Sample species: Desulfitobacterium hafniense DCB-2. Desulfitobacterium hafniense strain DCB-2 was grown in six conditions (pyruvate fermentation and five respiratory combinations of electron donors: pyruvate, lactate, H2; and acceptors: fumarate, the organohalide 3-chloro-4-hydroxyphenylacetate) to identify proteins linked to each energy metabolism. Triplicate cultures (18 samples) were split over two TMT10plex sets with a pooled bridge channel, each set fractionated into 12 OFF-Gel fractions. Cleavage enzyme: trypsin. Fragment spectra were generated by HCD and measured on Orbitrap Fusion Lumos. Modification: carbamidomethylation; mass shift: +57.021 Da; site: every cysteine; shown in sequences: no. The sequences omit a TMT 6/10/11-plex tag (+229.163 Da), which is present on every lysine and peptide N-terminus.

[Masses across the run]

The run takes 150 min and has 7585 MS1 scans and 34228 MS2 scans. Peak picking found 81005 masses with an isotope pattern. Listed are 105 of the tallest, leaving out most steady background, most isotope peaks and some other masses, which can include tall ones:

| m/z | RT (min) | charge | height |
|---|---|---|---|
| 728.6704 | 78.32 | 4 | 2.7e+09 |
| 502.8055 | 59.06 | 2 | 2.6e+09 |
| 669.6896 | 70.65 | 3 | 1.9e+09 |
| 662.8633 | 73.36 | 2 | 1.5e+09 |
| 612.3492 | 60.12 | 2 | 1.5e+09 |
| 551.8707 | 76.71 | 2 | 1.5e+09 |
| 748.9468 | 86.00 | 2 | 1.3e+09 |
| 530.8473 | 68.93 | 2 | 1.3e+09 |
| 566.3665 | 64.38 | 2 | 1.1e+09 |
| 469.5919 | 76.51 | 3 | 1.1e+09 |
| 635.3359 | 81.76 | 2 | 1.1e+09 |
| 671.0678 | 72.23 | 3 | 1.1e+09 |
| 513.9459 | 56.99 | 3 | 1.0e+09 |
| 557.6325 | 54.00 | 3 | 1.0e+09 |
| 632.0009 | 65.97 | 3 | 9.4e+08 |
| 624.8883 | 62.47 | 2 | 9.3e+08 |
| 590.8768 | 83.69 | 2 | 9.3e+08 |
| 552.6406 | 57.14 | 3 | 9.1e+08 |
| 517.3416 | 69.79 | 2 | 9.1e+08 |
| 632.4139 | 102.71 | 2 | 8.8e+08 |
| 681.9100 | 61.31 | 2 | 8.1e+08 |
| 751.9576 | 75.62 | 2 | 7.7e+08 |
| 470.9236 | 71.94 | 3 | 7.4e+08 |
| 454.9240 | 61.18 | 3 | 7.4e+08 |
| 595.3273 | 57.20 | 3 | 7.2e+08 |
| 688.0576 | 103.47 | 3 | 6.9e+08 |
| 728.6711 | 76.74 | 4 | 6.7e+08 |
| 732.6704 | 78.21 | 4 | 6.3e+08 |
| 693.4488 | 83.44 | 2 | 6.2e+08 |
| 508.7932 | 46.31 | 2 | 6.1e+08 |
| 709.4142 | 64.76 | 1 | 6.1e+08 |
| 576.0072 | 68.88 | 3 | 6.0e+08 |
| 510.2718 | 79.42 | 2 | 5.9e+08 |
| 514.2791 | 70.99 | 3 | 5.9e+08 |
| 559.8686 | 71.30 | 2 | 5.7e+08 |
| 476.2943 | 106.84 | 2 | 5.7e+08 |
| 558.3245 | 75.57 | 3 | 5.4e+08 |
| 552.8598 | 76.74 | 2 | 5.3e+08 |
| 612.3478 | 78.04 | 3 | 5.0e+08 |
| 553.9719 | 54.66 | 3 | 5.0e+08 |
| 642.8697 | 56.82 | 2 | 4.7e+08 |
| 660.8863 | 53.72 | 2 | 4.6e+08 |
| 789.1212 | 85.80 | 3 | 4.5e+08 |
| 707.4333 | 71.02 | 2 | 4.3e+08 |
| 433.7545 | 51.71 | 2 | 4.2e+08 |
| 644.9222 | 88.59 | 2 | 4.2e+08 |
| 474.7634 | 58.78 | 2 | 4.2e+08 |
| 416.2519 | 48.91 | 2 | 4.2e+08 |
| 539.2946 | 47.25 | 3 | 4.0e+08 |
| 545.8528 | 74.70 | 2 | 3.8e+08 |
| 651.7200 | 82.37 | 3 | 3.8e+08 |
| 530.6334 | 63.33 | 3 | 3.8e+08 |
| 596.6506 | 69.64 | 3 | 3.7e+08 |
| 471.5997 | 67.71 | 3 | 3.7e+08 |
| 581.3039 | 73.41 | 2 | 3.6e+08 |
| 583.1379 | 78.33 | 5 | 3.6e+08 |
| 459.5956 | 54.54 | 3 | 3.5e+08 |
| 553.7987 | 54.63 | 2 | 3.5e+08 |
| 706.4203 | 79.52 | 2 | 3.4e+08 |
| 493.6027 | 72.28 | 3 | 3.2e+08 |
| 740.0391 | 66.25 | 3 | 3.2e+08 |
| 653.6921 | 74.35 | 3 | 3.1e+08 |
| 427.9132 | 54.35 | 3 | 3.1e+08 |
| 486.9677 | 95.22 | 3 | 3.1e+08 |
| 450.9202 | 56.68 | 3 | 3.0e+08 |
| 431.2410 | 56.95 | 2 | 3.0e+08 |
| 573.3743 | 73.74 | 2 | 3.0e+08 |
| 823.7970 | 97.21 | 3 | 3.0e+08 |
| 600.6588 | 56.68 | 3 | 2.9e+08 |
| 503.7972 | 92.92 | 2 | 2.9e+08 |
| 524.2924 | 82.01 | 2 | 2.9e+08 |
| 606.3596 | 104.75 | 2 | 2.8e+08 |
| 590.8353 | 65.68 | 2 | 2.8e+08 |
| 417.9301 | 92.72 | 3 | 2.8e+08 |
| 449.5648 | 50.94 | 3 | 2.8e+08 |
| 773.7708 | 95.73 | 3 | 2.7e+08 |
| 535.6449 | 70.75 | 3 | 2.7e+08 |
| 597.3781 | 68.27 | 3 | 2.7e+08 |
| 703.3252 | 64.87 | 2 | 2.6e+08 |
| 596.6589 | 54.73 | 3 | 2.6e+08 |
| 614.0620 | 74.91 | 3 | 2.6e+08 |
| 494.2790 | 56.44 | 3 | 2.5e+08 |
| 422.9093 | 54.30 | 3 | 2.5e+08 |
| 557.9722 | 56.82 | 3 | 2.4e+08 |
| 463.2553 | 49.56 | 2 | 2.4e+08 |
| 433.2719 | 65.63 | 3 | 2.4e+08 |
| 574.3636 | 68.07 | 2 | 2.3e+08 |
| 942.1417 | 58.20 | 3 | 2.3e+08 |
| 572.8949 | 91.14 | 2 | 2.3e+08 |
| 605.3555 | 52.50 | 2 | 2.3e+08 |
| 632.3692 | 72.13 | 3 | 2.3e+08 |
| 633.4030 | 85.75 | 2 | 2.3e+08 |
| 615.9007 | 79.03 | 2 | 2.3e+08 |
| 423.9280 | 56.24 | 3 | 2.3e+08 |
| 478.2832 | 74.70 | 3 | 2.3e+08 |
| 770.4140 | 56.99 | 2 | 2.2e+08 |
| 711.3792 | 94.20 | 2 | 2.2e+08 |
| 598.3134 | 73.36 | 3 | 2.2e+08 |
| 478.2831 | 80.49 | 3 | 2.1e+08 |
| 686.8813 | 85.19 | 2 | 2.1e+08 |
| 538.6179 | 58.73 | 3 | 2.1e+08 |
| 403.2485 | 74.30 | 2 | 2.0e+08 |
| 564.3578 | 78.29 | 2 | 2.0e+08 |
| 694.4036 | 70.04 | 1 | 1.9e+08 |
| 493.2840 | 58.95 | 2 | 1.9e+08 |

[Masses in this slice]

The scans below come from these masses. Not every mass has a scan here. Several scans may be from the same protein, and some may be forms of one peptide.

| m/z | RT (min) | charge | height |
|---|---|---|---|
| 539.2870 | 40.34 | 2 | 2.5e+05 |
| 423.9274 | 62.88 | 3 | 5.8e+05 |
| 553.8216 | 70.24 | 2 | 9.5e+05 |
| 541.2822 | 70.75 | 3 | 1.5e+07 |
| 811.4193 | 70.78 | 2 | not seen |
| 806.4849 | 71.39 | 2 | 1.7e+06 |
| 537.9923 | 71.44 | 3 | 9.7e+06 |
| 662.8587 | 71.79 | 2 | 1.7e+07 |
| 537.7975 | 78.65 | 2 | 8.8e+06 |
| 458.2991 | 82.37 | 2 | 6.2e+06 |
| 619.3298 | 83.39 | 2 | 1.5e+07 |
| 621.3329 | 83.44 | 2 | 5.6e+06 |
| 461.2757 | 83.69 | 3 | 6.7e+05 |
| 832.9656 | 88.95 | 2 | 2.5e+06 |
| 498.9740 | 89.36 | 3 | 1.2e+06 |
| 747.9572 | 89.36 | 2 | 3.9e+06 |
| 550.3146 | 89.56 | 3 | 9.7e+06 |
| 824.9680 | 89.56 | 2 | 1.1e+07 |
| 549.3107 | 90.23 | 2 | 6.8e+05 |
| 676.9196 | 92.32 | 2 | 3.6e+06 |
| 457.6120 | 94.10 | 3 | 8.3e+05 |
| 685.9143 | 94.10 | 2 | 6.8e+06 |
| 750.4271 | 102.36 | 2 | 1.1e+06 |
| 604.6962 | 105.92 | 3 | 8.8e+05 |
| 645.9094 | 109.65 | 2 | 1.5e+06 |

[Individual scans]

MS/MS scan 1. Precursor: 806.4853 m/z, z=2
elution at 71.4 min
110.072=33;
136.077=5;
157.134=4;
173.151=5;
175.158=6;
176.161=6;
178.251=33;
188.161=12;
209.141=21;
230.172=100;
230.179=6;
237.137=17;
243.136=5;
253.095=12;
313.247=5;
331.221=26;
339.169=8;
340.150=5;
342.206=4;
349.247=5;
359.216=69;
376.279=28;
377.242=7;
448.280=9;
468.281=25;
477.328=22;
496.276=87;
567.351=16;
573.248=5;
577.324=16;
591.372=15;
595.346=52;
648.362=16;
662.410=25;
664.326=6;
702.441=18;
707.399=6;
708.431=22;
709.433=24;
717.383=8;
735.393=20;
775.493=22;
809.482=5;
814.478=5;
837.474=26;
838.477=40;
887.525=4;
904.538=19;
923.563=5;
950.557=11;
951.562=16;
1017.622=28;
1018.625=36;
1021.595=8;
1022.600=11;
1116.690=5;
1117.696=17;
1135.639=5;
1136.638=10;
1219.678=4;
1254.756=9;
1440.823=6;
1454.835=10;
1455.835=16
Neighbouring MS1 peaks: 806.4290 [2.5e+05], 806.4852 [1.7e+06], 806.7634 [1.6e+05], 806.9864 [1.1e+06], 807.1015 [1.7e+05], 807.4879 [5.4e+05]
Match: EHVIELANTK
Est. probability: 99%
Protein: Flagellar hook-associated protein 3 (Dhaf_4194, B8FTV9)
Labelled peaks:
- immonium H, 110.07
- internal-HV-CO, 209.14
- whole tag, 230.17
- internal-HV, 237.14
- internal-IE, 243.14
- a(1), 331.22
- internal-VIE, 342.21
- b(1), 359.22
- y(1), 376.28
- a(2), 468.28
- y(2), 477.33
- b(2), 496.28
- a(3), 567.35
- y(3), 591.37
- b(3), 595.35
- y(4), 662.41
- b(4), 708.43
- y(5), 775.49
- a(5), 809.48
- b(5), 837.47
- y(6), 904.54
- b(6), 950.56
- y(7), 1017.62
- b(7), 1021.60
- y(8), 1116.69
- b(8), 1135.64

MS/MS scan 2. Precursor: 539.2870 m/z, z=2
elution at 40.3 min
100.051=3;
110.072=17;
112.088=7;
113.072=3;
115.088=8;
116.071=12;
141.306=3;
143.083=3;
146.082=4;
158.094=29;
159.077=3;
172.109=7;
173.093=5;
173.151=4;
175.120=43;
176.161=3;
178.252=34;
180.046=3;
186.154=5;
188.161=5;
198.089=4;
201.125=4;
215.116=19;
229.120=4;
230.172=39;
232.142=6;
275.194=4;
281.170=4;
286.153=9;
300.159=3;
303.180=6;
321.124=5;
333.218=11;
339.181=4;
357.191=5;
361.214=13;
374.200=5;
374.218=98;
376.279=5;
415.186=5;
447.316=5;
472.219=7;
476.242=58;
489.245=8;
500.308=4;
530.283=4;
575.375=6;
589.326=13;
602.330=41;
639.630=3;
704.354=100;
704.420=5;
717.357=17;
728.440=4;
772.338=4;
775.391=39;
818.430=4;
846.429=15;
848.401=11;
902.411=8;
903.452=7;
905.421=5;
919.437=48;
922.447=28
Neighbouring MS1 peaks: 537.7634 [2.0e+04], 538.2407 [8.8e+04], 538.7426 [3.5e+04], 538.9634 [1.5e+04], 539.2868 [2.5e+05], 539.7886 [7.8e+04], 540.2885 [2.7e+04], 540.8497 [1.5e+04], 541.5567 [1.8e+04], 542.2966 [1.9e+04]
Match: MDIDAAGR
Est. probability: 99%
Protein: Formate--tetrahydrofolate ligase 1 (fhs1, Q251P8)
Labelled peaks:
- immonium R-NH3, 112.09
- internal-AA-CO, 115.09
- internal-AA, 143.08
- y(1)-NH3, 158.09
- y(1), 175.12
- internal-DI-CO, 201.13
- y(2)-NH3, 215.12
- internal-DI, 229.12
- whole tag, 230.17
- y(2), 232.14
- y(3)-NH3, 286.15
- internal-IDA, 300.16
- y(3), 303.18
- a(1), 333.22
- y(4)-NH3, 357.19
- b(1), 361.21
- y(4), 374.22
- internal-DIDA, 415.19
- y(5)-NH3, 472.22
- b(2), 476.24
- y(5), 489.25
- precursor-H2O++, 530.28
- b(3), 589.33
- y(6), 602.33
- b(4), 704.35
- y(7), 717.36
- b(5), 775.39
- a(6), 818.43
- b(6), 846.43
- b(7), 903.45

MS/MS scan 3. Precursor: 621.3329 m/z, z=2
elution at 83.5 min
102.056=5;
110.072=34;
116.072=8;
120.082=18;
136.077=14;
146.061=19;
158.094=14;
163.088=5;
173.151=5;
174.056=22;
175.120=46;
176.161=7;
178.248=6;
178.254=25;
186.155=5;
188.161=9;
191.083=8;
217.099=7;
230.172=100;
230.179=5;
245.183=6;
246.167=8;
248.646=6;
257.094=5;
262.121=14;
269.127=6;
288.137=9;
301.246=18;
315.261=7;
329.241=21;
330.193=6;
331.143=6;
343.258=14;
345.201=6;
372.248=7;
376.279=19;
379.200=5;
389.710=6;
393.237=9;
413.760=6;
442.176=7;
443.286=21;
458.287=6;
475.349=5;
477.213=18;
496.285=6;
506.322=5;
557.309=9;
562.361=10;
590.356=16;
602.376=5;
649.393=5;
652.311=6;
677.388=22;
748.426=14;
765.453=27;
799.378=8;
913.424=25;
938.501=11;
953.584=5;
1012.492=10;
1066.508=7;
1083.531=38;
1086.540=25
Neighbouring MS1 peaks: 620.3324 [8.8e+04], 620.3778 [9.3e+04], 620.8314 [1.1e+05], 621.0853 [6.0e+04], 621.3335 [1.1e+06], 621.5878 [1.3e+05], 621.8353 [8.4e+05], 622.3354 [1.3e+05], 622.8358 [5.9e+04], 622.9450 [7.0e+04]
Match: VNFSAW[+3.9949]ER
Est. probability: 90%
Protein: Formate--tetrahydrofolate ligase 1 (fhs1, Q251P8)
Labelled peaks:
- immonium E, 102.06
- immonium F, 120.08
- y(1)-NH3, 158.09
- y(1), 175.12
- whole tag, 230.17
- a(1), 301.25
- b(1), 329.24
- b(2), 443.29
- y(3)-NH3, 477.21
- a(3), 562.36
- b(3), 590.36
- a(4), 649.39
- y(5), 652.31
- b(4), 677.39
- b(5), 748.43
- y(6), 799.38
- y(7), 913.42
- b(6), 938.50

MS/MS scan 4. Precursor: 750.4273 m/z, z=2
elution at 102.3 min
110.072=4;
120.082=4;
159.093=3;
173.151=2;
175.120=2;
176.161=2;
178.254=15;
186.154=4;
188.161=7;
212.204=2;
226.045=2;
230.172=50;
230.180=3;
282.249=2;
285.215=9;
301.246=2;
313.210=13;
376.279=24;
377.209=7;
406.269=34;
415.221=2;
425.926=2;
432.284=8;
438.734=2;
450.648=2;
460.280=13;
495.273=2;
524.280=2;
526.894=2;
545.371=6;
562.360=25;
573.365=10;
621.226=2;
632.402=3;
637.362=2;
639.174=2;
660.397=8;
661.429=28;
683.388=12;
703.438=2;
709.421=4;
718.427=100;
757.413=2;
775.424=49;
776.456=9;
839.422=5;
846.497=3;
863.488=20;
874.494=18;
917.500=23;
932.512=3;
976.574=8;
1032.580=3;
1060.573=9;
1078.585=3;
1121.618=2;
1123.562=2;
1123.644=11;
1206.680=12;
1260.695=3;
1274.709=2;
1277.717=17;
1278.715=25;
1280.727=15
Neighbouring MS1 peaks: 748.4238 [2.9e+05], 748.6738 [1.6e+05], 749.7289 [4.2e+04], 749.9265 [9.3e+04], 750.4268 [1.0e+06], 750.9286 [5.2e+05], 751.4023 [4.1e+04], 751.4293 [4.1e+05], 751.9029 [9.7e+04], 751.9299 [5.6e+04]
Match: M[+15.9949]FLSDVWK
Est. probability: 99%
Protein: Rhamnan synthesis F (Dhaf_4462, B8FVR3)
Labelled peaks:
- immonium F, 120.08
- immonium W, 159.09
- whole tag, 230.17
- y(1), 376.28
- b(1), 377.21
- internal-LSDV, 415.22
- b(2)-CH4SO, 460.28
- b(2), 524.28
- y(2), 562.36
- b(3)-CH4SO, 573.37
- b(3), 637.36
- b(4)-CH4SO, 660.40
- y(3), 661.43
- precursor-CH4SO++, 718.43
- b(5)-CH4SO, 775.42
- y(4), 776.46
- b(5), 839.42
- y(5), 863.49
- b(6)-CH4SO, 874.49
- y(6), 976.57
- b(7)-CH4SO, 1060.57
- y(7), 1123.64

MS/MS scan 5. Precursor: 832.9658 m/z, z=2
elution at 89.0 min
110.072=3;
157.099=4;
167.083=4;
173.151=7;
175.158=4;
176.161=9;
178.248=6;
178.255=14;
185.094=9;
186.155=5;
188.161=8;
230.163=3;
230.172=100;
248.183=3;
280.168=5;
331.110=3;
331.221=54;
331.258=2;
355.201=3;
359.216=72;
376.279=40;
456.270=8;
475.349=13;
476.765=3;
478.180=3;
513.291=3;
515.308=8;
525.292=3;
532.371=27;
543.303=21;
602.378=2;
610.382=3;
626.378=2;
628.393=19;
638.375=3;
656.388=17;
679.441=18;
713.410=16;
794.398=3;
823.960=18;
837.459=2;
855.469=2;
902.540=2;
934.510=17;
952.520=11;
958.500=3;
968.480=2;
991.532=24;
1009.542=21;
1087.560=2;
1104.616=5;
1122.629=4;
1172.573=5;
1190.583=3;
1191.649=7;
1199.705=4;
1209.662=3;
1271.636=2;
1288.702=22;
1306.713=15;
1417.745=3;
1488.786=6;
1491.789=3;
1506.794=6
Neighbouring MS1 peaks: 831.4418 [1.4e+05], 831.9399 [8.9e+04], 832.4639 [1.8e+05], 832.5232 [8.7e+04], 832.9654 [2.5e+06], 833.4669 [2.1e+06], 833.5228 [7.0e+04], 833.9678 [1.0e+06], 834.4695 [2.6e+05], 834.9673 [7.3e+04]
Match: EPSLGP[+15.9949]CFGVK
Est. probability: 75%
Protein: Formate--tetrahydrofolate ligase 1 (fhs1, Q251P8), if the peptide is right
Labelled peaks:
- internal-GV, 157.10
- internal-PS-H2O, 167.08
- internal-PS, 185.09
- whole tag, 230.17
- internal-GP[+15.9949]C, 331.11
- a(1), 331.22
- internal-PSLG, 355.20
- b(1), 359.22
- y(1), 376.28
- b(2), 456.27
- y(2), 475.35
- y(6)++, 476.77
- internal-GP[+15.9949]CF, 478.18
- a(3), 515.31
- b(3)-H2O, 525.29
- y(3), 532.37
- b(3), 543.30
- a(4), 628.39
- b(4)-H2O, 638.38
- b(4), 656.39
- y(4), 679.44
- b(5), 713.41
- precursor-H2O++, 823.96
- y(6), 952.52
- b(7)-H2O, 968.48
- y(7), 1009.54
- y(8), 1122.63
- b(9)-H2O, 1172.57
- b(9), 1190.58
- y(9)-H2O, 1191.65
- y(9), 1209.66
- b(10)-H2O, 1271.64
- y(10)-H2O, 1288.70
- y(10), 1306.71

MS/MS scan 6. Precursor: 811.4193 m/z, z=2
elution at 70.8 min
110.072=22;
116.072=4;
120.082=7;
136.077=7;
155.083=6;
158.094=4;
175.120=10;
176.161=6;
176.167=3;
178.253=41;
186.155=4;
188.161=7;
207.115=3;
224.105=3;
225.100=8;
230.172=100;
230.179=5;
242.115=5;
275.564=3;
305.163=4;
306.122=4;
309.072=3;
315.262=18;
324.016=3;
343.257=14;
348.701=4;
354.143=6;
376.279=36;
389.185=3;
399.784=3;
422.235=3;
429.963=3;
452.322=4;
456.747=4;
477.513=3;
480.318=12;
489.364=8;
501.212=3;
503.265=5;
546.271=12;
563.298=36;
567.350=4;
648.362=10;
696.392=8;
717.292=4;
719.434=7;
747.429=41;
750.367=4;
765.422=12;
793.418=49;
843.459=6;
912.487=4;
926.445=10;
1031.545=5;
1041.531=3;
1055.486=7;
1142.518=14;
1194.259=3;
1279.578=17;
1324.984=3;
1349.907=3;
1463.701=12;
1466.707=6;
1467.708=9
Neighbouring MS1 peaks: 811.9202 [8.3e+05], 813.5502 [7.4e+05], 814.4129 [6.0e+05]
Match: IHSEFSEPGSFR
Est. probability: 99%
Protein: Uroporphyrinogen decarboxylase (URO-D) domain-containing protein (Dhaf_2932, B8FYN2)
Labelled peaks:
- immonium H, 110.07
- immonium F, 120.08
- y(1)-NH3, 158.09
- y(1), 175.12
- internal-PGS-H2O, 224.11
- whole tag, 230.17
- internal-PGS, 242.12
- y(2)-NH3, 305.16
- a(1), 315.26
- b(1), 343.26
- internal-HSE, 354.14
- internal-PGSF, 389.19
- a(2), 452.32
- b(6)-H2O++, 456.75
- b(2), 480.32
- internal-HSEF, 501.21
- y(5)-NH3, 546.27
- y(5), 563.30
- b(3), 567.35
- b(4), 696.39
- b(5), 843.46
- b(6)-H2O, 912.49
- y(8), 926.45
- b(7)-H2O, 1041.53
- y(9), 1055.49
- y(10), 1142.52
- y(11), 1279.58

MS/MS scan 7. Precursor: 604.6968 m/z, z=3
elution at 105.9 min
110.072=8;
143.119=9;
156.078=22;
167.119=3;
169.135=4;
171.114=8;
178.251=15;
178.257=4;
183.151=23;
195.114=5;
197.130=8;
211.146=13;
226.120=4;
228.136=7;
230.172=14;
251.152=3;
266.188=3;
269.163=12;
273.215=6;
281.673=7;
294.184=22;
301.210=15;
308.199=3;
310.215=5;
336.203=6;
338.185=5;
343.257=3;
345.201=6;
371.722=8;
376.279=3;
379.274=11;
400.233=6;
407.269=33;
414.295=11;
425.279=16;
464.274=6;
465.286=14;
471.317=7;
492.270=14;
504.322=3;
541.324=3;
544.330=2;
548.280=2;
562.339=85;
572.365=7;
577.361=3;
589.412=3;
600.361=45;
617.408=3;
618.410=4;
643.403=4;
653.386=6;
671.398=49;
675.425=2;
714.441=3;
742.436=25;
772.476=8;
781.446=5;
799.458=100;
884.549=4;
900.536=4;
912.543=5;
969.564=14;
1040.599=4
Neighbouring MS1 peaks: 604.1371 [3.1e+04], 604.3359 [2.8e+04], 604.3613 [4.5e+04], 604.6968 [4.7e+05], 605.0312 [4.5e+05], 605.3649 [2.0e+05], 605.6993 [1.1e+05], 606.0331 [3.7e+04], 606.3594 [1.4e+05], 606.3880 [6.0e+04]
Match: HVFWLNPLAEK
Est. probability: 30%
Protein: VWA containing CoxE family protein (Dhaf_2760, B8FWH3), if the peptide is right
Labelled peaks:
- immonium H, 110.07
- whole tag, 230.17
- y(1), 376.28
- b(4)++, 400.23
- y(8)++, 600.36
- b(4)-H2O, 781.45
- b(4), 799.46
- a(5), 884.55
- y(6), 900.54
- b(5), 912.54

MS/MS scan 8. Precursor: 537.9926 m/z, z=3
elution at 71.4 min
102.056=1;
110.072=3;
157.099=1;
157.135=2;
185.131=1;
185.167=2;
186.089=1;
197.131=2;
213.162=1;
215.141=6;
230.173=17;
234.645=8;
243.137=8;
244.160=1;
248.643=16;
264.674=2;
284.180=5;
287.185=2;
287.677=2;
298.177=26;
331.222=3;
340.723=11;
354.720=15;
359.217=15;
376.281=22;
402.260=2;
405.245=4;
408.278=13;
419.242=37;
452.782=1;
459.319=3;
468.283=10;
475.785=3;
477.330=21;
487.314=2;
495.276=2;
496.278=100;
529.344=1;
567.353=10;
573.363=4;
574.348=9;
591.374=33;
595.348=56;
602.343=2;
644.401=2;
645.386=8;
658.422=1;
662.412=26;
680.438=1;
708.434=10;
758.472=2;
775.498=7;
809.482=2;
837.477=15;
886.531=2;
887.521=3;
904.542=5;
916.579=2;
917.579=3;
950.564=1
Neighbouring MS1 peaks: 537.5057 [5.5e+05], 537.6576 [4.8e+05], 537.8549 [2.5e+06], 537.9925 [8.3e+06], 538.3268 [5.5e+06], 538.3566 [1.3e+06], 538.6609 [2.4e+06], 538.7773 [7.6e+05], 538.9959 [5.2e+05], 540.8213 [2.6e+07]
Same neutral mass as scan 1, at another charge and at about the same time. Recurring here: scan 1's b(5), b(6), y(1), y(2), y(3), y(4), y(5) and y(6).
Match: EHVIELANTK
Est. probability: 99%
Protein: Flagellar hook-associated protein 3 (Dhaf_4194, B8FTV9)
Labelled peaks:
- immonium E, 102.06
- immonium H, 110.07
- internal-LA-CO, 157.14
- internal-LA, 185.13
- internal-VI-CO, 185.17
- internal-AN, 186.09
- internal-VI, 213.16
- internal-IE-CO, 215.14
- whole tag, 230.17
- internal-IE, 243.14
- b(2)++, 248.64
- y(3)-H2O++, 287.19
- y(3)-NH3++, 287.68
- b(3)++, 298.18
- a(1), 331.22
- b(4)++, 354.72
- b(1), 359.22
- y(1), 376.28
- b(5)++, 419.24
- y(2)-H2O, 459.32
- a(2), 468.28
- b(6)++, 475.79
- y(2), 477.33
- b(2), 496.28
- a(3), 567.35
- y(3)-H2O, 573.36
- y(3)-NH3, 574.35
- y(3), 591.37
- b(3), 595.35
- y(4)-H2O, 644.40
- y(4)-NH3, 645.39
- y(4), 662.41
- a(4), 680.44
- b(4), 708.43
- y(5)-NH3, 758.47
- y(5), 775.50
- a(5), 809.48
- b(5), 837.48
- y(6)-H2O, 886.53
- y(6)-NH3, 887.52
- y(6), 904.54
- b(6), 950.56

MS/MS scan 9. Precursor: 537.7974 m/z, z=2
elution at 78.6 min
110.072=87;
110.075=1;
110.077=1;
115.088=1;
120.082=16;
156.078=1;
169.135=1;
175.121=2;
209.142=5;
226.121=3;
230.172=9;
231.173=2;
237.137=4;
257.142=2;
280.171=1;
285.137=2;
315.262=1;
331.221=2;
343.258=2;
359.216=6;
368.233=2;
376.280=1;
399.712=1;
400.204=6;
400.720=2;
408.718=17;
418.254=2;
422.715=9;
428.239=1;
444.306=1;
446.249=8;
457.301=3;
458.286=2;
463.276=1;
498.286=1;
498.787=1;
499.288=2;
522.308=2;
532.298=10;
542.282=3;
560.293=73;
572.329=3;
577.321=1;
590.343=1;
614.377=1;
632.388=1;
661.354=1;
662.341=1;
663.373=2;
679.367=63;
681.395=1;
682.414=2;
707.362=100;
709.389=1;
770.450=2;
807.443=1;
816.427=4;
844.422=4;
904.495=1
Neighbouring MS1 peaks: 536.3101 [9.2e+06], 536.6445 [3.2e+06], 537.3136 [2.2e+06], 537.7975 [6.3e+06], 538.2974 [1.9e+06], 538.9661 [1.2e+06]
Match: ESNFHVL
Est. probability: 85%
Protein: Formate--tetrahydrofolate ligase 1 (fhs1, Q251P8)
Labelled peaks:
- immonium H, 110.07
- immonium F, 120.08
- internal-HV-CO, 209.14
- whole tag, 230.17
- y(2), 231.17
- internal-HV, 237.14
- internal-FH-CO, 257.14
- internal-FH, 285.14
- a(1), 331.22
- b(1), 359.22
- y(3), 368.23
- a(2), 418.25
- b(5)++, 422.72
- b(2)-H2O, 428.24
- b(2), 446.25
- a(3), 532.30
- b(3)-H2O, 542.28
- b(3), 560.29
- a(4), 679.37
- b(4), 707.36
- a(5), 816.43
- b(5), 844.42

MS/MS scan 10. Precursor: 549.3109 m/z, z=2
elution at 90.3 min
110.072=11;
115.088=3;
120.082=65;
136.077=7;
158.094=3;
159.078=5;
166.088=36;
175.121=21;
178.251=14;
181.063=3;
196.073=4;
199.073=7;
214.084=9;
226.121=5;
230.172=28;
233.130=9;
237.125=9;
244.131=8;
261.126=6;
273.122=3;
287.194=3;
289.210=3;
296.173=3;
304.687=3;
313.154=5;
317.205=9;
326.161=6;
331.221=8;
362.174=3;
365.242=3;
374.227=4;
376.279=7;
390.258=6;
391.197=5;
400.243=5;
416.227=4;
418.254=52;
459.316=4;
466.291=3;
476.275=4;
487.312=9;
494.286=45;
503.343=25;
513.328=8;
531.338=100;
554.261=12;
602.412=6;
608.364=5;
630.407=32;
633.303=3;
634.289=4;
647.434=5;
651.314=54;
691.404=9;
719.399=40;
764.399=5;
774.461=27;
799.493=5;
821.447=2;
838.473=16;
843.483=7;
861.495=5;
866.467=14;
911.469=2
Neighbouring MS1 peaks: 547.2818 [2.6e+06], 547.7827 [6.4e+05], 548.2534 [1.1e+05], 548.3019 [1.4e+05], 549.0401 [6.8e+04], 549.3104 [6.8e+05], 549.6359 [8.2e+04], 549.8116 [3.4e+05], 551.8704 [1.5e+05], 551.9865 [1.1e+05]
Match: none found

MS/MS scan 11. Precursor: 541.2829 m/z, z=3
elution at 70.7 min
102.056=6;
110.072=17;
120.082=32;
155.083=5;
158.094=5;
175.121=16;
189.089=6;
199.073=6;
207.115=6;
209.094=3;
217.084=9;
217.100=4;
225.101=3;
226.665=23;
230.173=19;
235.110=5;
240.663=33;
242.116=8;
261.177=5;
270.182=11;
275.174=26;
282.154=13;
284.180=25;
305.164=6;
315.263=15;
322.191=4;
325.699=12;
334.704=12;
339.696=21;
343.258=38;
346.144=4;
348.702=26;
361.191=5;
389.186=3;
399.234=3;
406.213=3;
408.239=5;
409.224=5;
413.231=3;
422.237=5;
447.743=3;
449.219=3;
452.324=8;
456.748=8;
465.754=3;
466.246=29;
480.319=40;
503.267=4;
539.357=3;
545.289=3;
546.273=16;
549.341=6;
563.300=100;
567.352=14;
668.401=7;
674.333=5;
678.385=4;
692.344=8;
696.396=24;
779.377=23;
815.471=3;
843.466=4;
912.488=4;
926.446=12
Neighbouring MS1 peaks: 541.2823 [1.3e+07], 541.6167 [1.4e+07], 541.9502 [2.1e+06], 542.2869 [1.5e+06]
Same neutral mass as scan 6, at another charge and at about the same time. The peaks in common include scan 6's b(1), b(2), b(3), b(4), b(5), y(1), y(5) and y(8).
Match: IHSEFSEPGSFR
Est. probability: 99%
Protein: Uroporphyrinogen decarboxylase (URO-D) domain-containing protein (Dhaf_2932, B8FYN2)
Labelled peaks:
- immonium E, 102.06
- immonium H, 110.07
- immonium F, 120.08
- internal-PG, 155.08
- y(1)-NH3, 158.09
- y(1), 175.12
- internal-SE-CO, 189.09
- internal-SE-H2O, 199.07
- internal-FS-CO, 207.12
- internal-SE, 217.08
- internal-FS-H2O, 217.10
- internal-HS, 225.10
- whole tag, 230.17
- internal-FS, 235.11
- b(2)++, 240.66
- internal-PGS, 242.12
- b(3)-H2O++, 275.17
- y(5)++, 282.15
- b(3)++, 284.18
- y(2)-NH3, 305.16
- a(1), 315.26
- y(2), 322.19
- b(4)-H2O++, 339.70
- b(1), 343.26
- b(4)++, 348.70
- internal-PGSF, 389.19
- y(3), 409.22
- b(5)-H2O++, 413.23
- b(5)++, 422.24
- y(4)-NH3, 449.22
- a(2), 452.32
- b(6)-H2O++, 456.75
- b(6)++, 465.75
- y(4), 466.25
- b(2), 480.32
- a(3), 539.36
- y(5)-H2O, 545.29
- y(5)-NH3, 546.27
- b(3)-H2O, 549.34
- y(5), 563.30
- b(3), 567.35
- a(4), 668.40
- y(6)-H2O, 674.33
- b(4)-H2O, 678.39
- y(6), 692.34
- b(4), 696.40
- y(7), 779.38
- a(5), 815.47
- b(5), 843.47
- b(6)-H2O, 912.49
- y(8), 926.45

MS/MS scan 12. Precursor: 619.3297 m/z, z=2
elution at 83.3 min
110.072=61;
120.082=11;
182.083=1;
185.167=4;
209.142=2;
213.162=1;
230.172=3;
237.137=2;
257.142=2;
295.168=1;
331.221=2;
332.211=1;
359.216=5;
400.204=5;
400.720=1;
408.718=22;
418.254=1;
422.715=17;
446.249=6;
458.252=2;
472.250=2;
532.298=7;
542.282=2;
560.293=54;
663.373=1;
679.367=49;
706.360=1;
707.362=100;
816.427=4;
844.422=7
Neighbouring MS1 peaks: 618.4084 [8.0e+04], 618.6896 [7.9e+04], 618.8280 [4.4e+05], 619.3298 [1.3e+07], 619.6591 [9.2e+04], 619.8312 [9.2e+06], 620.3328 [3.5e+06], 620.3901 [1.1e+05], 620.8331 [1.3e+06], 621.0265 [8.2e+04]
Relative to scan 9, the neutral mass is about 163.06 Da heavier. Shared peaks include that scan's b(1), b(2), b(3), b(4), b(5) and b(5)++.
Match: ESNFHVLY
Est. probability: 99%
Protein: Formate--tetrahydrofolate ligase 1 (fhs1, Q251P8)
Labelled peaks:
- immonium H, 110.07
- immonium F, 120.08
- y(1), 182.08
- internal-VL-CO, 185.17
- internal-HV-CO, 209.14
- internal-VL, 213.16
- whole tag, 230.17
- internal-HV, 237.14
- y(2), 295.17
- a(1), 331.22
- b(1), 359.22
- a(2), 418.25
- b(5)++, 422.72
- b(2), 446.25
- b(6)++, 472.25
- a(3), 532.30
- b(3)-H2O, 542.28
- b(3), 560.29
- a(4), 679.37
- b(4), 707.36
- a(5), 816.43
- b(5), 844.42

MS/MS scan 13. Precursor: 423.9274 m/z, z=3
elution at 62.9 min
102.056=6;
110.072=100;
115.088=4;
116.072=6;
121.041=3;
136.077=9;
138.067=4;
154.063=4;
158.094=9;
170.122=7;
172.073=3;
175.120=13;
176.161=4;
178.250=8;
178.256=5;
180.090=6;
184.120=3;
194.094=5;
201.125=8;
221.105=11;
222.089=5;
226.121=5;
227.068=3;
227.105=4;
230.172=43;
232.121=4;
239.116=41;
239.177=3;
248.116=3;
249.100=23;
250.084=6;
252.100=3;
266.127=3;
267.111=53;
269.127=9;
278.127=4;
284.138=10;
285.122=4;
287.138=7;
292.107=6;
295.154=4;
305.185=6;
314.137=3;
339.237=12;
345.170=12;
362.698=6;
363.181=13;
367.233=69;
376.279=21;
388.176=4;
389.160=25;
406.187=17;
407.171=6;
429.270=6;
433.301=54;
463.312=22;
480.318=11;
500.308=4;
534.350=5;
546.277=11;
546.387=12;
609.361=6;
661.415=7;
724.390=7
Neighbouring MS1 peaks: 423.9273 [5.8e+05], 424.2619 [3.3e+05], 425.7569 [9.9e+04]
Match: HIEN[+0.9840]IGK
Est. probability: 99%
Protein: Formate--tetrahydrofolate ligase 1 (fhs1, Q251P8)
Labelled peaks:
- immonium E, 102.06
- immonium H, 110.07
- b(1)++, 184.12
- whole tag, 230.17
- b(3)++, 305.19
- a(1), 339.24
- b(4)++, 362.70
- b(1), 367.23
- y(1), 376.28
- y(2), 433.30
- b(2), 480.32
- y(3), 546.39
- b(3), 609.36
- y(4), 661.42
- b(4), 724.39

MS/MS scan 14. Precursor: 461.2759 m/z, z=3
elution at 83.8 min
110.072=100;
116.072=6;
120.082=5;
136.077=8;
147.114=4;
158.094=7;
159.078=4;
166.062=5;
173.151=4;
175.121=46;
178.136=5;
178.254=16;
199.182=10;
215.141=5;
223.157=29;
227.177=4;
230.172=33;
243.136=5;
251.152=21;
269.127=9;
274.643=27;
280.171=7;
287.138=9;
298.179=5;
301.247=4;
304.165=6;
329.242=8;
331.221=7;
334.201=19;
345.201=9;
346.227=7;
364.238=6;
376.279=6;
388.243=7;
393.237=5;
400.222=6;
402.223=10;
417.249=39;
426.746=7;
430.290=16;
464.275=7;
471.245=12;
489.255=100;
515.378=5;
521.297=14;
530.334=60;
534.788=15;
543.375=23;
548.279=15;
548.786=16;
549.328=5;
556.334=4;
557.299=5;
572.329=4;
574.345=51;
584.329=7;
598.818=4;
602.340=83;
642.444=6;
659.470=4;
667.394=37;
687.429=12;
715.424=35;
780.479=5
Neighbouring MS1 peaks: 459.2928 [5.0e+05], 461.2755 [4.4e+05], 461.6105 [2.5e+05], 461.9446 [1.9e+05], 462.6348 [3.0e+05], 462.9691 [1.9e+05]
Match: DGSLIHIIER
Est. probability: 99%
Protein: Rhamnan synthesis F (Dhaf_4462, B8FVR3)
Labelled peaks:
- immonium H, 110.07
- y(1)-NH3, 158.09
- y(1), 175.12
- internal-LI-CO, 199.18
- internal-IE-CO, 215.14
- internal-IH-CO, 223.16
- internal-LI, 227.18
- whole tag, 230.17
- internal-IE, 243.14
- internal-IH, 251.15
- y(2)-NH3, 287.14
- y(2), 304.17
- y(5)++, 334.20
- b(1), 345.20
- internal-LIH, 364.24
- y(3)-NH3, 400.22
- b(2), 402.22
- y(3), 417.25
- b(6)++, 426.75
- b(3)-H2O, 471.25
- b(3), 489.26
- y(4), 530.33
- a(4), 574.35
- b(4)-H2O, 584.33
- b(4), 602.34
- y(5), 667.39
- a(5), 687.43
- b(5), 715.42
- y(6), 780.48

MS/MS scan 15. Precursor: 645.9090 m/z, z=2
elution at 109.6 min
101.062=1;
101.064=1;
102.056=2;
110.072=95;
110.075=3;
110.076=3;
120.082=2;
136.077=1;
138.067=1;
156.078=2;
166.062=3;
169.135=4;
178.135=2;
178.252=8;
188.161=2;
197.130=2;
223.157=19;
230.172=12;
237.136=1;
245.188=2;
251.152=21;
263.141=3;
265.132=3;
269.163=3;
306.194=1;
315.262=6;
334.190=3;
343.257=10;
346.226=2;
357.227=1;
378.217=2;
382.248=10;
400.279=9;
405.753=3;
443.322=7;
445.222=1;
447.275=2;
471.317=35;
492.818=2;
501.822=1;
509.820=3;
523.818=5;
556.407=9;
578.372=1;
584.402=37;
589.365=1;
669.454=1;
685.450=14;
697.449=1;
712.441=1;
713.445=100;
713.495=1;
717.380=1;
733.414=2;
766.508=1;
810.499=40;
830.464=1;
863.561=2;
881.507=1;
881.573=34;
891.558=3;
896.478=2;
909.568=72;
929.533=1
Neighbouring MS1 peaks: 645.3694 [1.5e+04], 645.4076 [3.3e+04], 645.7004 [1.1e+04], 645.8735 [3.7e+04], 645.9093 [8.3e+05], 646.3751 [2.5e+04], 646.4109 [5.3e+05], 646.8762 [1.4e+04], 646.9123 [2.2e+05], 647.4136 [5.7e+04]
Match: IGALEPVHLL
Est. probability: 99%
Protein: Rhamnan synthesis F (Dhaf_4462, B8FVR3)
Labelled peaks:
- immonium E, 102.06
- immonium H, 110.07
- internal-PV-CO, 169.14
- internal-PV, 197.13
- internal-HL-CO, 223.16
- whole tag, 230.17
- internal-VH, 237.14
- y(2), 245.19
- internal-HL, 251.15
- a(1), 315.26
- internal-PVH, 334.19
- b(1), 343.26
- y(3), 382.25
- b(2), 400.28
- a(3), 443.32
- internal-PVHL, 447.28
- b(3), 471.32
- b(8)++, 523.82
- a(4), 556.41
- y(5), 578.37
- b(4), 584.40
- a(5), 685.45
- b(5), 713.45
- b(6), 810.50
- a(7), 881.57
- b(7)-H2O, 891.56
- b(7), 909.57

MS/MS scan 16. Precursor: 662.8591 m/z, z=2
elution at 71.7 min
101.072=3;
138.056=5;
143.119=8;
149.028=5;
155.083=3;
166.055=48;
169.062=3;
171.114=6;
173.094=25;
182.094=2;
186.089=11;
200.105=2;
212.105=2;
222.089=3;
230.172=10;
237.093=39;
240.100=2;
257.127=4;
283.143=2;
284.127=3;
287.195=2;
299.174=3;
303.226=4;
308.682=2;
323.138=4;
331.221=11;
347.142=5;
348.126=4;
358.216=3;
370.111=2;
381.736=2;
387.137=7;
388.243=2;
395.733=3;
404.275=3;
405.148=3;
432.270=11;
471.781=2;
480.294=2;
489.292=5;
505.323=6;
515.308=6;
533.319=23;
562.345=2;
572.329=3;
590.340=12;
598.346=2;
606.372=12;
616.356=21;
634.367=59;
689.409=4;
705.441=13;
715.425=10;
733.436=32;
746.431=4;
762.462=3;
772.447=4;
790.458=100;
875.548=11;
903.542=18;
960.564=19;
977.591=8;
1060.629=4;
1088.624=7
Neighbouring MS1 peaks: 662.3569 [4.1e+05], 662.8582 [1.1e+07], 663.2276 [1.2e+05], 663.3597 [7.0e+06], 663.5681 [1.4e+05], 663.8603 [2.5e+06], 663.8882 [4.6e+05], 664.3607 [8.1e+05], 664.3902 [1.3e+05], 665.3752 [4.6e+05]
Match: TTTTVGLGQAM[+15.9949]
Est. probability: 99%
Protein: Formate--tetrahydrofolate ligase 1 (fhs1, Q251P8)
Labelled peaks:
- immonium Q, 101.07
- internal-GL-CO, 143.12
- y(1), 166.06
- internal-GL, 171.11
- y(2)-CH4SO, 173.09
- internal-GQ, 186.09
- internal-QA, 200.11
- whole tag, 230.17
- y(2), 237.09
- internal-GQA, 257.13
- internal-LGQ, 299.17
- a(1), 303.23
- b(1), 331.22
- y(3)-H2O, 347.14
- y(3)-NH3, 348.13
- a(2), 404.28
- y(4)-NH3, 405.15
- b(2), 432.27
- a(3), 505.32
- b(3)-H2O, 515.31
- b(3), 533.32
- a(4), 606.37
- b(4)-H2O, 616.36
- b(4), 634.37
- a(5), 705.44
- b(5)-H2O, 715.43
- b(5), 733.44
- a(6), 762.46
- b(6)-H2O, 772.45
- b(6), 790.46
- a(7), 875.55
- b(7), 903.54
- b(8), 960.56
- a(9), 1060.63
- b(9), 1088.62

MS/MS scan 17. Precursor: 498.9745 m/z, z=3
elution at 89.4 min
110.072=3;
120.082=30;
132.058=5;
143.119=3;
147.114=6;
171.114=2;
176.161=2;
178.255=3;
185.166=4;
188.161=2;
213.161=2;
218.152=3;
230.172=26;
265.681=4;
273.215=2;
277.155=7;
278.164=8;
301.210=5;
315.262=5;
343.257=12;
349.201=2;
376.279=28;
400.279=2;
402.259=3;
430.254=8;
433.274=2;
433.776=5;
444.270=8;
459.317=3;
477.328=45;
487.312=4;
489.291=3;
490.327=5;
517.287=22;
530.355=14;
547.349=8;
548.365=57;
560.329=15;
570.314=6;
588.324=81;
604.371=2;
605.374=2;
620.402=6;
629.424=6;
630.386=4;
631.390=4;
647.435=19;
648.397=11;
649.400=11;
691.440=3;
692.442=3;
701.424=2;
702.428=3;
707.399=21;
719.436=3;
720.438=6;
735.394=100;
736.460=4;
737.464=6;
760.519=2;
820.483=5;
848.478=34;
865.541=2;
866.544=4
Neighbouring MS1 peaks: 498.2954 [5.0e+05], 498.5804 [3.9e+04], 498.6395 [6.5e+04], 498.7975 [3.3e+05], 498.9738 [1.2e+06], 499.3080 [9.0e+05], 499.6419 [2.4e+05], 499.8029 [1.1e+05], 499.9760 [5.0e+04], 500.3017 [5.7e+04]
Match: AESAFLVATK
Est. probability: 99%
Protein: Rhamnan synthesis F (Dhaf_4462, B8FVR3)
Labelled peaks:
- immonium F, 120.08
- internal-VA-CO, 143.12
- internal-VA, 171.11
- internal-LV-CO, 185.17
- internal-LV, 213.16
- whole tag, 230.17
- y(3)-H2O++, 265.68
- a(1), 273.22
- b(1), 301.21
- y(1), 376.28
- a(2), 402.26
- b(2), 430.25
- y(2)-H2O, 459.32
- y(2), 477.33
- a(3), 489.29
- b(3), 517.29
- y(3)-H2O, 530.36
- y(3), 548.37
- a(4), 560.33
- b(4)-H2O, 570.31
- b(4), 588.32
- y(4)-H2O, 629.42
- y(4), 647.44
- a(5), 707.40
- b(5), 735.39
- y(5), 760.52
- a(6), 820.48
- b(6), 848.48

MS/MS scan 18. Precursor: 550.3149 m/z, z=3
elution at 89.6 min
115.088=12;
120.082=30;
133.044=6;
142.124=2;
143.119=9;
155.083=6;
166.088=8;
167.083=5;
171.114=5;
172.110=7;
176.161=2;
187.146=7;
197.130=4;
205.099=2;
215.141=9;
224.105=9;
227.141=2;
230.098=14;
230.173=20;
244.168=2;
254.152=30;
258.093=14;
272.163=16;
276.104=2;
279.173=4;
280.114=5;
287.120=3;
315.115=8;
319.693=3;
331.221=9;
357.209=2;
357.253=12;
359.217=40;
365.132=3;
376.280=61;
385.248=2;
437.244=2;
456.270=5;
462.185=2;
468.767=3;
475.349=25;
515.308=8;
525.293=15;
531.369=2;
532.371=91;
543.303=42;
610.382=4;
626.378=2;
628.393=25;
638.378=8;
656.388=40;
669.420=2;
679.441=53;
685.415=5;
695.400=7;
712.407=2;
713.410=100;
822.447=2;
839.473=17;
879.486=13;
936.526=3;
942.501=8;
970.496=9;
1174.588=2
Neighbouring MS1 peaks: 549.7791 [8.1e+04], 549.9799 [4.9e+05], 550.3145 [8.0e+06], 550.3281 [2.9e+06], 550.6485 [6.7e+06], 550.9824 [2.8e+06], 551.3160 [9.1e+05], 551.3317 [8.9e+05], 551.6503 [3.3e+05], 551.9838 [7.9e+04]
Match: EPSLGPCFGVK
Est. probability: 99%
Protein: Formate--tetrahydrofolate ligase 1 (fhs1, Q251P8)
Labelled peaks:
- immonium F, 120.08
- immonium C(cam), 133.04
- internal-LG-CO, 143.12
- internal-GP, 155.08
- internal-LG, 171.11
- internal-FG, 205.10
- internal-PC-CO, 230.10
- whole tag, 230.17
- internal-PC, 258.09
- internal-GPC, 315.12
- a(1), 331.22
- b(1), 359.22
- internal-CFG, 365.13
- y(1), 376.28
- b(2), 456.27
- internal-GPCF, 462.19
- y(6)++, 468.77
- y(2), 475.35
- a(3), 515.31
- b(3)-H2O, 525.29
- y(3), 532.37
- b(3), 543.30
- a(4), 628.39
- b(4)-H2O, 638.38
- b(4), 656.39
- y(4), 679.44
- a(5), 685.42
- b(5)-H2O, 695.40
- b(5), 713.41
- y(5)-NH3, 822.45
- y(5), 839.47
- y(6), 936.53
- a(7), 942.50
- b(7), 970.50
- b(9), 1174.59

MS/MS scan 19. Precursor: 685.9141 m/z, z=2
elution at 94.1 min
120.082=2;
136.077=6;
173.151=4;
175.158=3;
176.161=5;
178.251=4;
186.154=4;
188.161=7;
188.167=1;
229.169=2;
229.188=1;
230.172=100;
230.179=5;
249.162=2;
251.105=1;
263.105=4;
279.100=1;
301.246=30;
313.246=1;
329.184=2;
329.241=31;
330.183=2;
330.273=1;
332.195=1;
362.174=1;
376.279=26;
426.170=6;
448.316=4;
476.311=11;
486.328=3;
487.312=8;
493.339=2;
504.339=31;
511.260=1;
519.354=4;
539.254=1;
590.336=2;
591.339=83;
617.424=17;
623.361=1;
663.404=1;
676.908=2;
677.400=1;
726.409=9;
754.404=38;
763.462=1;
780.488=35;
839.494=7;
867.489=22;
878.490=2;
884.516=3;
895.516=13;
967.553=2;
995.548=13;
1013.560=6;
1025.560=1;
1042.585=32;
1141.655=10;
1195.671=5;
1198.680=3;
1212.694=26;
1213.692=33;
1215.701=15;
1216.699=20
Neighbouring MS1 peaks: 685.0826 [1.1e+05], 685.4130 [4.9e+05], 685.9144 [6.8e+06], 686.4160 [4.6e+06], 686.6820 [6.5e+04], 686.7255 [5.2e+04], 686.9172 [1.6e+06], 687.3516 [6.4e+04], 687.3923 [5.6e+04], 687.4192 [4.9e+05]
Match: VFDYIQK
Est. probability: 99%
Protein: Rhamnan synthesis F (Dhaf_4462, B8FVR3)
Labelled peaks:
- immonium F, 120.08
- immonium Y, 136.08
- whole tag, 230.17
- internal-DY-CO, 251.11
- internal-FD, 263.11
- internal-DY, 279.10
- a(1), 301.25
- b(1), 329.24
- y(1), 376.28
- internal-FDY, 426.17
- a(2), 448.32
- b(2), 476.31
- y(2)-H2O, 486.33
- y(2)-NH3, 487.31
- y(2), 504.34
- internal-FDYI, 539.25
- b(3), 591.34
- y(3), 617.42
- precursor-H2O++, 676.91
- precursor-NH3++, 677.40
- a(4), 726.41
- b(4), 754.40
- y(4)-NH3, 763.46
- y(4), 780.49
- a(5), 839.49
- b(5), 867.49
- y(5)-NH3, 878.49
- y(5), 895.52
- a(6), 967.55
- b(6), 995.55
- y(6)-NH3, 1025.56
- y(6), 1042.59

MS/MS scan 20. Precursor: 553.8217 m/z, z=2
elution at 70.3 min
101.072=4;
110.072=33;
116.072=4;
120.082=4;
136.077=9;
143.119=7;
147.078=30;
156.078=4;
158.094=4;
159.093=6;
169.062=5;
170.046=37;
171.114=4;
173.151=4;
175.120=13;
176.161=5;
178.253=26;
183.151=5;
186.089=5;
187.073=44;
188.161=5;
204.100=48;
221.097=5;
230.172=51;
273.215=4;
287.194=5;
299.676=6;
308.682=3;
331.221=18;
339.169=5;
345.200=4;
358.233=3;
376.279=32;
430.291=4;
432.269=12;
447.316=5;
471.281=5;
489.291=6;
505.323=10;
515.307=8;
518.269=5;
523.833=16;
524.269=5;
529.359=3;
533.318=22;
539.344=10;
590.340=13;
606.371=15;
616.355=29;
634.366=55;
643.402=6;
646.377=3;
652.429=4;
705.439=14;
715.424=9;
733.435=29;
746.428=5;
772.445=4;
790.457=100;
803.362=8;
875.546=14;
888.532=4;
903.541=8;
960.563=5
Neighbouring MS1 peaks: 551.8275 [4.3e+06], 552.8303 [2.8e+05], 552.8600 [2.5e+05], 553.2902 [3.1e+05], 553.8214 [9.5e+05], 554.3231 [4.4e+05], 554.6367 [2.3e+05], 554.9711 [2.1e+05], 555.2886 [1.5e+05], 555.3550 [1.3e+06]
Compared with scan 16, the neutral mass is about 218.07 Da lighter. Shared peaks include scan 16's b(1), b(2), b(3), b(4), b(5), b(6), b(7) and b(8).
Match: TTTTVGLGQ
Est. probability: 99%
Protein: Formate--tetrahydrofolate ligase 1 (fhs1, Q251P8)
Labelled peaks:
- immonium Q, 101.07
- internal-GL-CO, 143.12
- y(1), 147.08
- internal-GL, 171.11
- y(2)-H2O, 186.09
- y(2)-NH3, 187.07
- y(2), 204.10
- whole tag, 230.17
- b(1), 331.22
- b(2), 432.27
- a(3), 505.32
- b(3)-H2O, 515.31
- b(3), 533.32
- a(4), 606.37
- b(4)-H2O, 616.36
- b(4), 634.37
- a(5), 705.44
- b(5)-H2O, 715.42
- b(5), 733.44
- b(6)-H2O, 772.45
- b(6), 790.46
- a(7), 875.55
- b(7), 903.54
- b(8), 960.56

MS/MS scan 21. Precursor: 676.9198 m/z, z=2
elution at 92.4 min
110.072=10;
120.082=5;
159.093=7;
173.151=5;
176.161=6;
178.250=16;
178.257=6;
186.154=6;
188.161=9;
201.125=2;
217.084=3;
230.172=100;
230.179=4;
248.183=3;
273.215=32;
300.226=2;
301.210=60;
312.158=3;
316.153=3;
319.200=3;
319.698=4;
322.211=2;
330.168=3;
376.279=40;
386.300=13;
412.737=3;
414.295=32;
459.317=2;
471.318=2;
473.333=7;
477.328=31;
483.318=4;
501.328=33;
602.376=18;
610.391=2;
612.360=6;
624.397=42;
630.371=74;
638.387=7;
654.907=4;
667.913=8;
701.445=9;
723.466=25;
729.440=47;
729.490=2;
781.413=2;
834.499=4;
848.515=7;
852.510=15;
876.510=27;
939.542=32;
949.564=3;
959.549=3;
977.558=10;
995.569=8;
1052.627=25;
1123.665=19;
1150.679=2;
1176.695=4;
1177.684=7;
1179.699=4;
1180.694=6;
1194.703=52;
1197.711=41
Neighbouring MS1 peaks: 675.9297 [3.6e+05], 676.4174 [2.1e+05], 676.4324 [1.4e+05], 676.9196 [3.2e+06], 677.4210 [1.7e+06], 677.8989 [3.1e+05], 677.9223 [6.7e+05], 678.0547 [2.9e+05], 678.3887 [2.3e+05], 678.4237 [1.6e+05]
Match: ALSEVFTK
Est. probability: 99%
Protein: Formate--tetrahydrofolate ligase 1 (fhs1, Q251P8)
Labelled peaks:
- immonium F, 120.08
- internal-LS, 201.13
- internal-SE, 217.08
- whole tag, 230.17
- a(1), 273.22
- b(1), 301.21
- internal-LSE-H2O, 312.16
- internal-SEV, 316.15
- internal-LSE, 330.17
- y(1), 376.28
- a(2), 386.30
- b(2), 414.30
- y(2)-H2O, 459.32
- a(3), 473.33
- y(2), 477.33
- b(3)-H2O, 483.32
- b(3), 501.33
- a(4), 602.38
- b(4)-H2O, 612.36
- y(3), 624.40
- b(4), 630.37
- precursor-H2O++, 667.91
- a(5), 701.45
- y(4), 723.47
- b(5), 729.44
- y(5)-H2O, 834.50
- a(6), 848.52
- y(5), 852.51
- b(6), 876.51
- y(6), 939.54
- a(7), 949.56
- b(7)-H2O, 959.55
- b(7), 977.56
- y(7), 1052.63

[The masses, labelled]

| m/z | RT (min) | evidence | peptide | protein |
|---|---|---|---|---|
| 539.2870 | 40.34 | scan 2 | MDIDAAGR | fhs1 |
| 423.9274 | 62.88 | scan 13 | HIEN[+0.9840]IGK | fhs1 |
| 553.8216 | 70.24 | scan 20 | TTTTVGLGQ | fhs1 |
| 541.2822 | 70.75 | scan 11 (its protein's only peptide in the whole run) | IHSEFSEPGSFR | Uroporphyrinogen decarboxylase (URO-D) domain-containing protein (B8FYN2) (rests on one peptide) |
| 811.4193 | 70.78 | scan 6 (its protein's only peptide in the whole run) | IHSEFSEPGSFR | Uroporphyrinogen decarboxylase (URO-D) domain-containing protein (B8FYN2) (rests on one peptide) |
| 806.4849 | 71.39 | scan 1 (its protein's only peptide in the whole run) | EHVIELANTK | Flagellar hook-associated protein 3 (B8FTV9) (rests on one peptide) |
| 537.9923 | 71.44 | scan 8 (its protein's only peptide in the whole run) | EHVIELANTK | Flagellar hook-associated protein 3 (B8FTV9) (rests on one peptide) |
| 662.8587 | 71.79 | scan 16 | TTTTVGLGQAM[+15.9949] | fhs1 |
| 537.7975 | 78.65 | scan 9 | ESNFHVL | fhs1 |
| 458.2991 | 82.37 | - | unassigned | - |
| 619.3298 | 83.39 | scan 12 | ESNFHVLY | fhs1 |
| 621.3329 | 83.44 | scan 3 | VNFSAW[+3.9949]ER | fhs1 |
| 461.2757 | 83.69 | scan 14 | DGSLIHIIER | Rhamnan synthesis F (B8FVR3) |
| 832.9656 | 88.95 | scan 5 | EPSLGP[+15.9949]CFGVK (uncertain) | fhs1, if the peptide is right |
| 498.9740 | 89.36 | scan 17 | AESAFLVATK | Rhamnan synthesis F (B8FVR3) |
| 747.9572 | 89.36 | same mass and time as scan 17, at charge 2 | AESAFLVATK | Rhamnan synthesis F (B8FVR3) |
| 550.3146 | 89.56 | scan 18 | EPSLGPCFGVK | fhs1 |
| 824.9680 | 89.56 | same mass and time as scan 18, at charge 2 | EPSLGPCFGVK | fhs1 |
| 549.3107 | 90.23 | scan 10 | unassigned | - |
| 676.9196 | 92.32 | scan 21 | ALSEVFTK | fhs1 |
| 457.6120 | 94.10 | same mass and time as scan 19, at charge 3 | VFDYIQK | Rhamnan synthesis F (B8FVR3) |
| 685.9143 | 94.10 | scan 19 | VFDYIQK | Rhamnan synthesis F (B8FVR3) |
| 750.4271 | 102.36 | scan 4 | M[+15.9949]FLSDVWK | Rhamnan synthesis F (B8FVR3) |
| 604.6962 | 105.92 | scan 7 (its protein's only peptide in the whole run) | HVFWLNPLAEK (only a guess) | VWA containing CoxE family protein (B8FWH3), if the peptide is right (rests on one peptide) |
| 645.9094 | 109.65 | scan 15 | IGALEPVHLL | Rhamnan synthesis F (B8FVR3) |

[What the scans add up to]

- Scans 2, 3, 9, 12, 13, 16, 18, 20 and 21: 9 peptides of Formate--tetrahydrofolate ligase 1 (fhs1, Q251P8). These scans cover residues 40-47, 72-82, 95-105, 363-369, 404-411, 431-438 and 544-551 of its 556 residues. Scan 5 may belong here too.
- Scans 4, 14, 15, 17 and 19: 5 peptides of Rhamnan synthesis F (Dhaf_4462, B8FVR3). These scans cover residues 145-152, 240-246, 357-366, 423-432 and 506-515 of its 606 residues.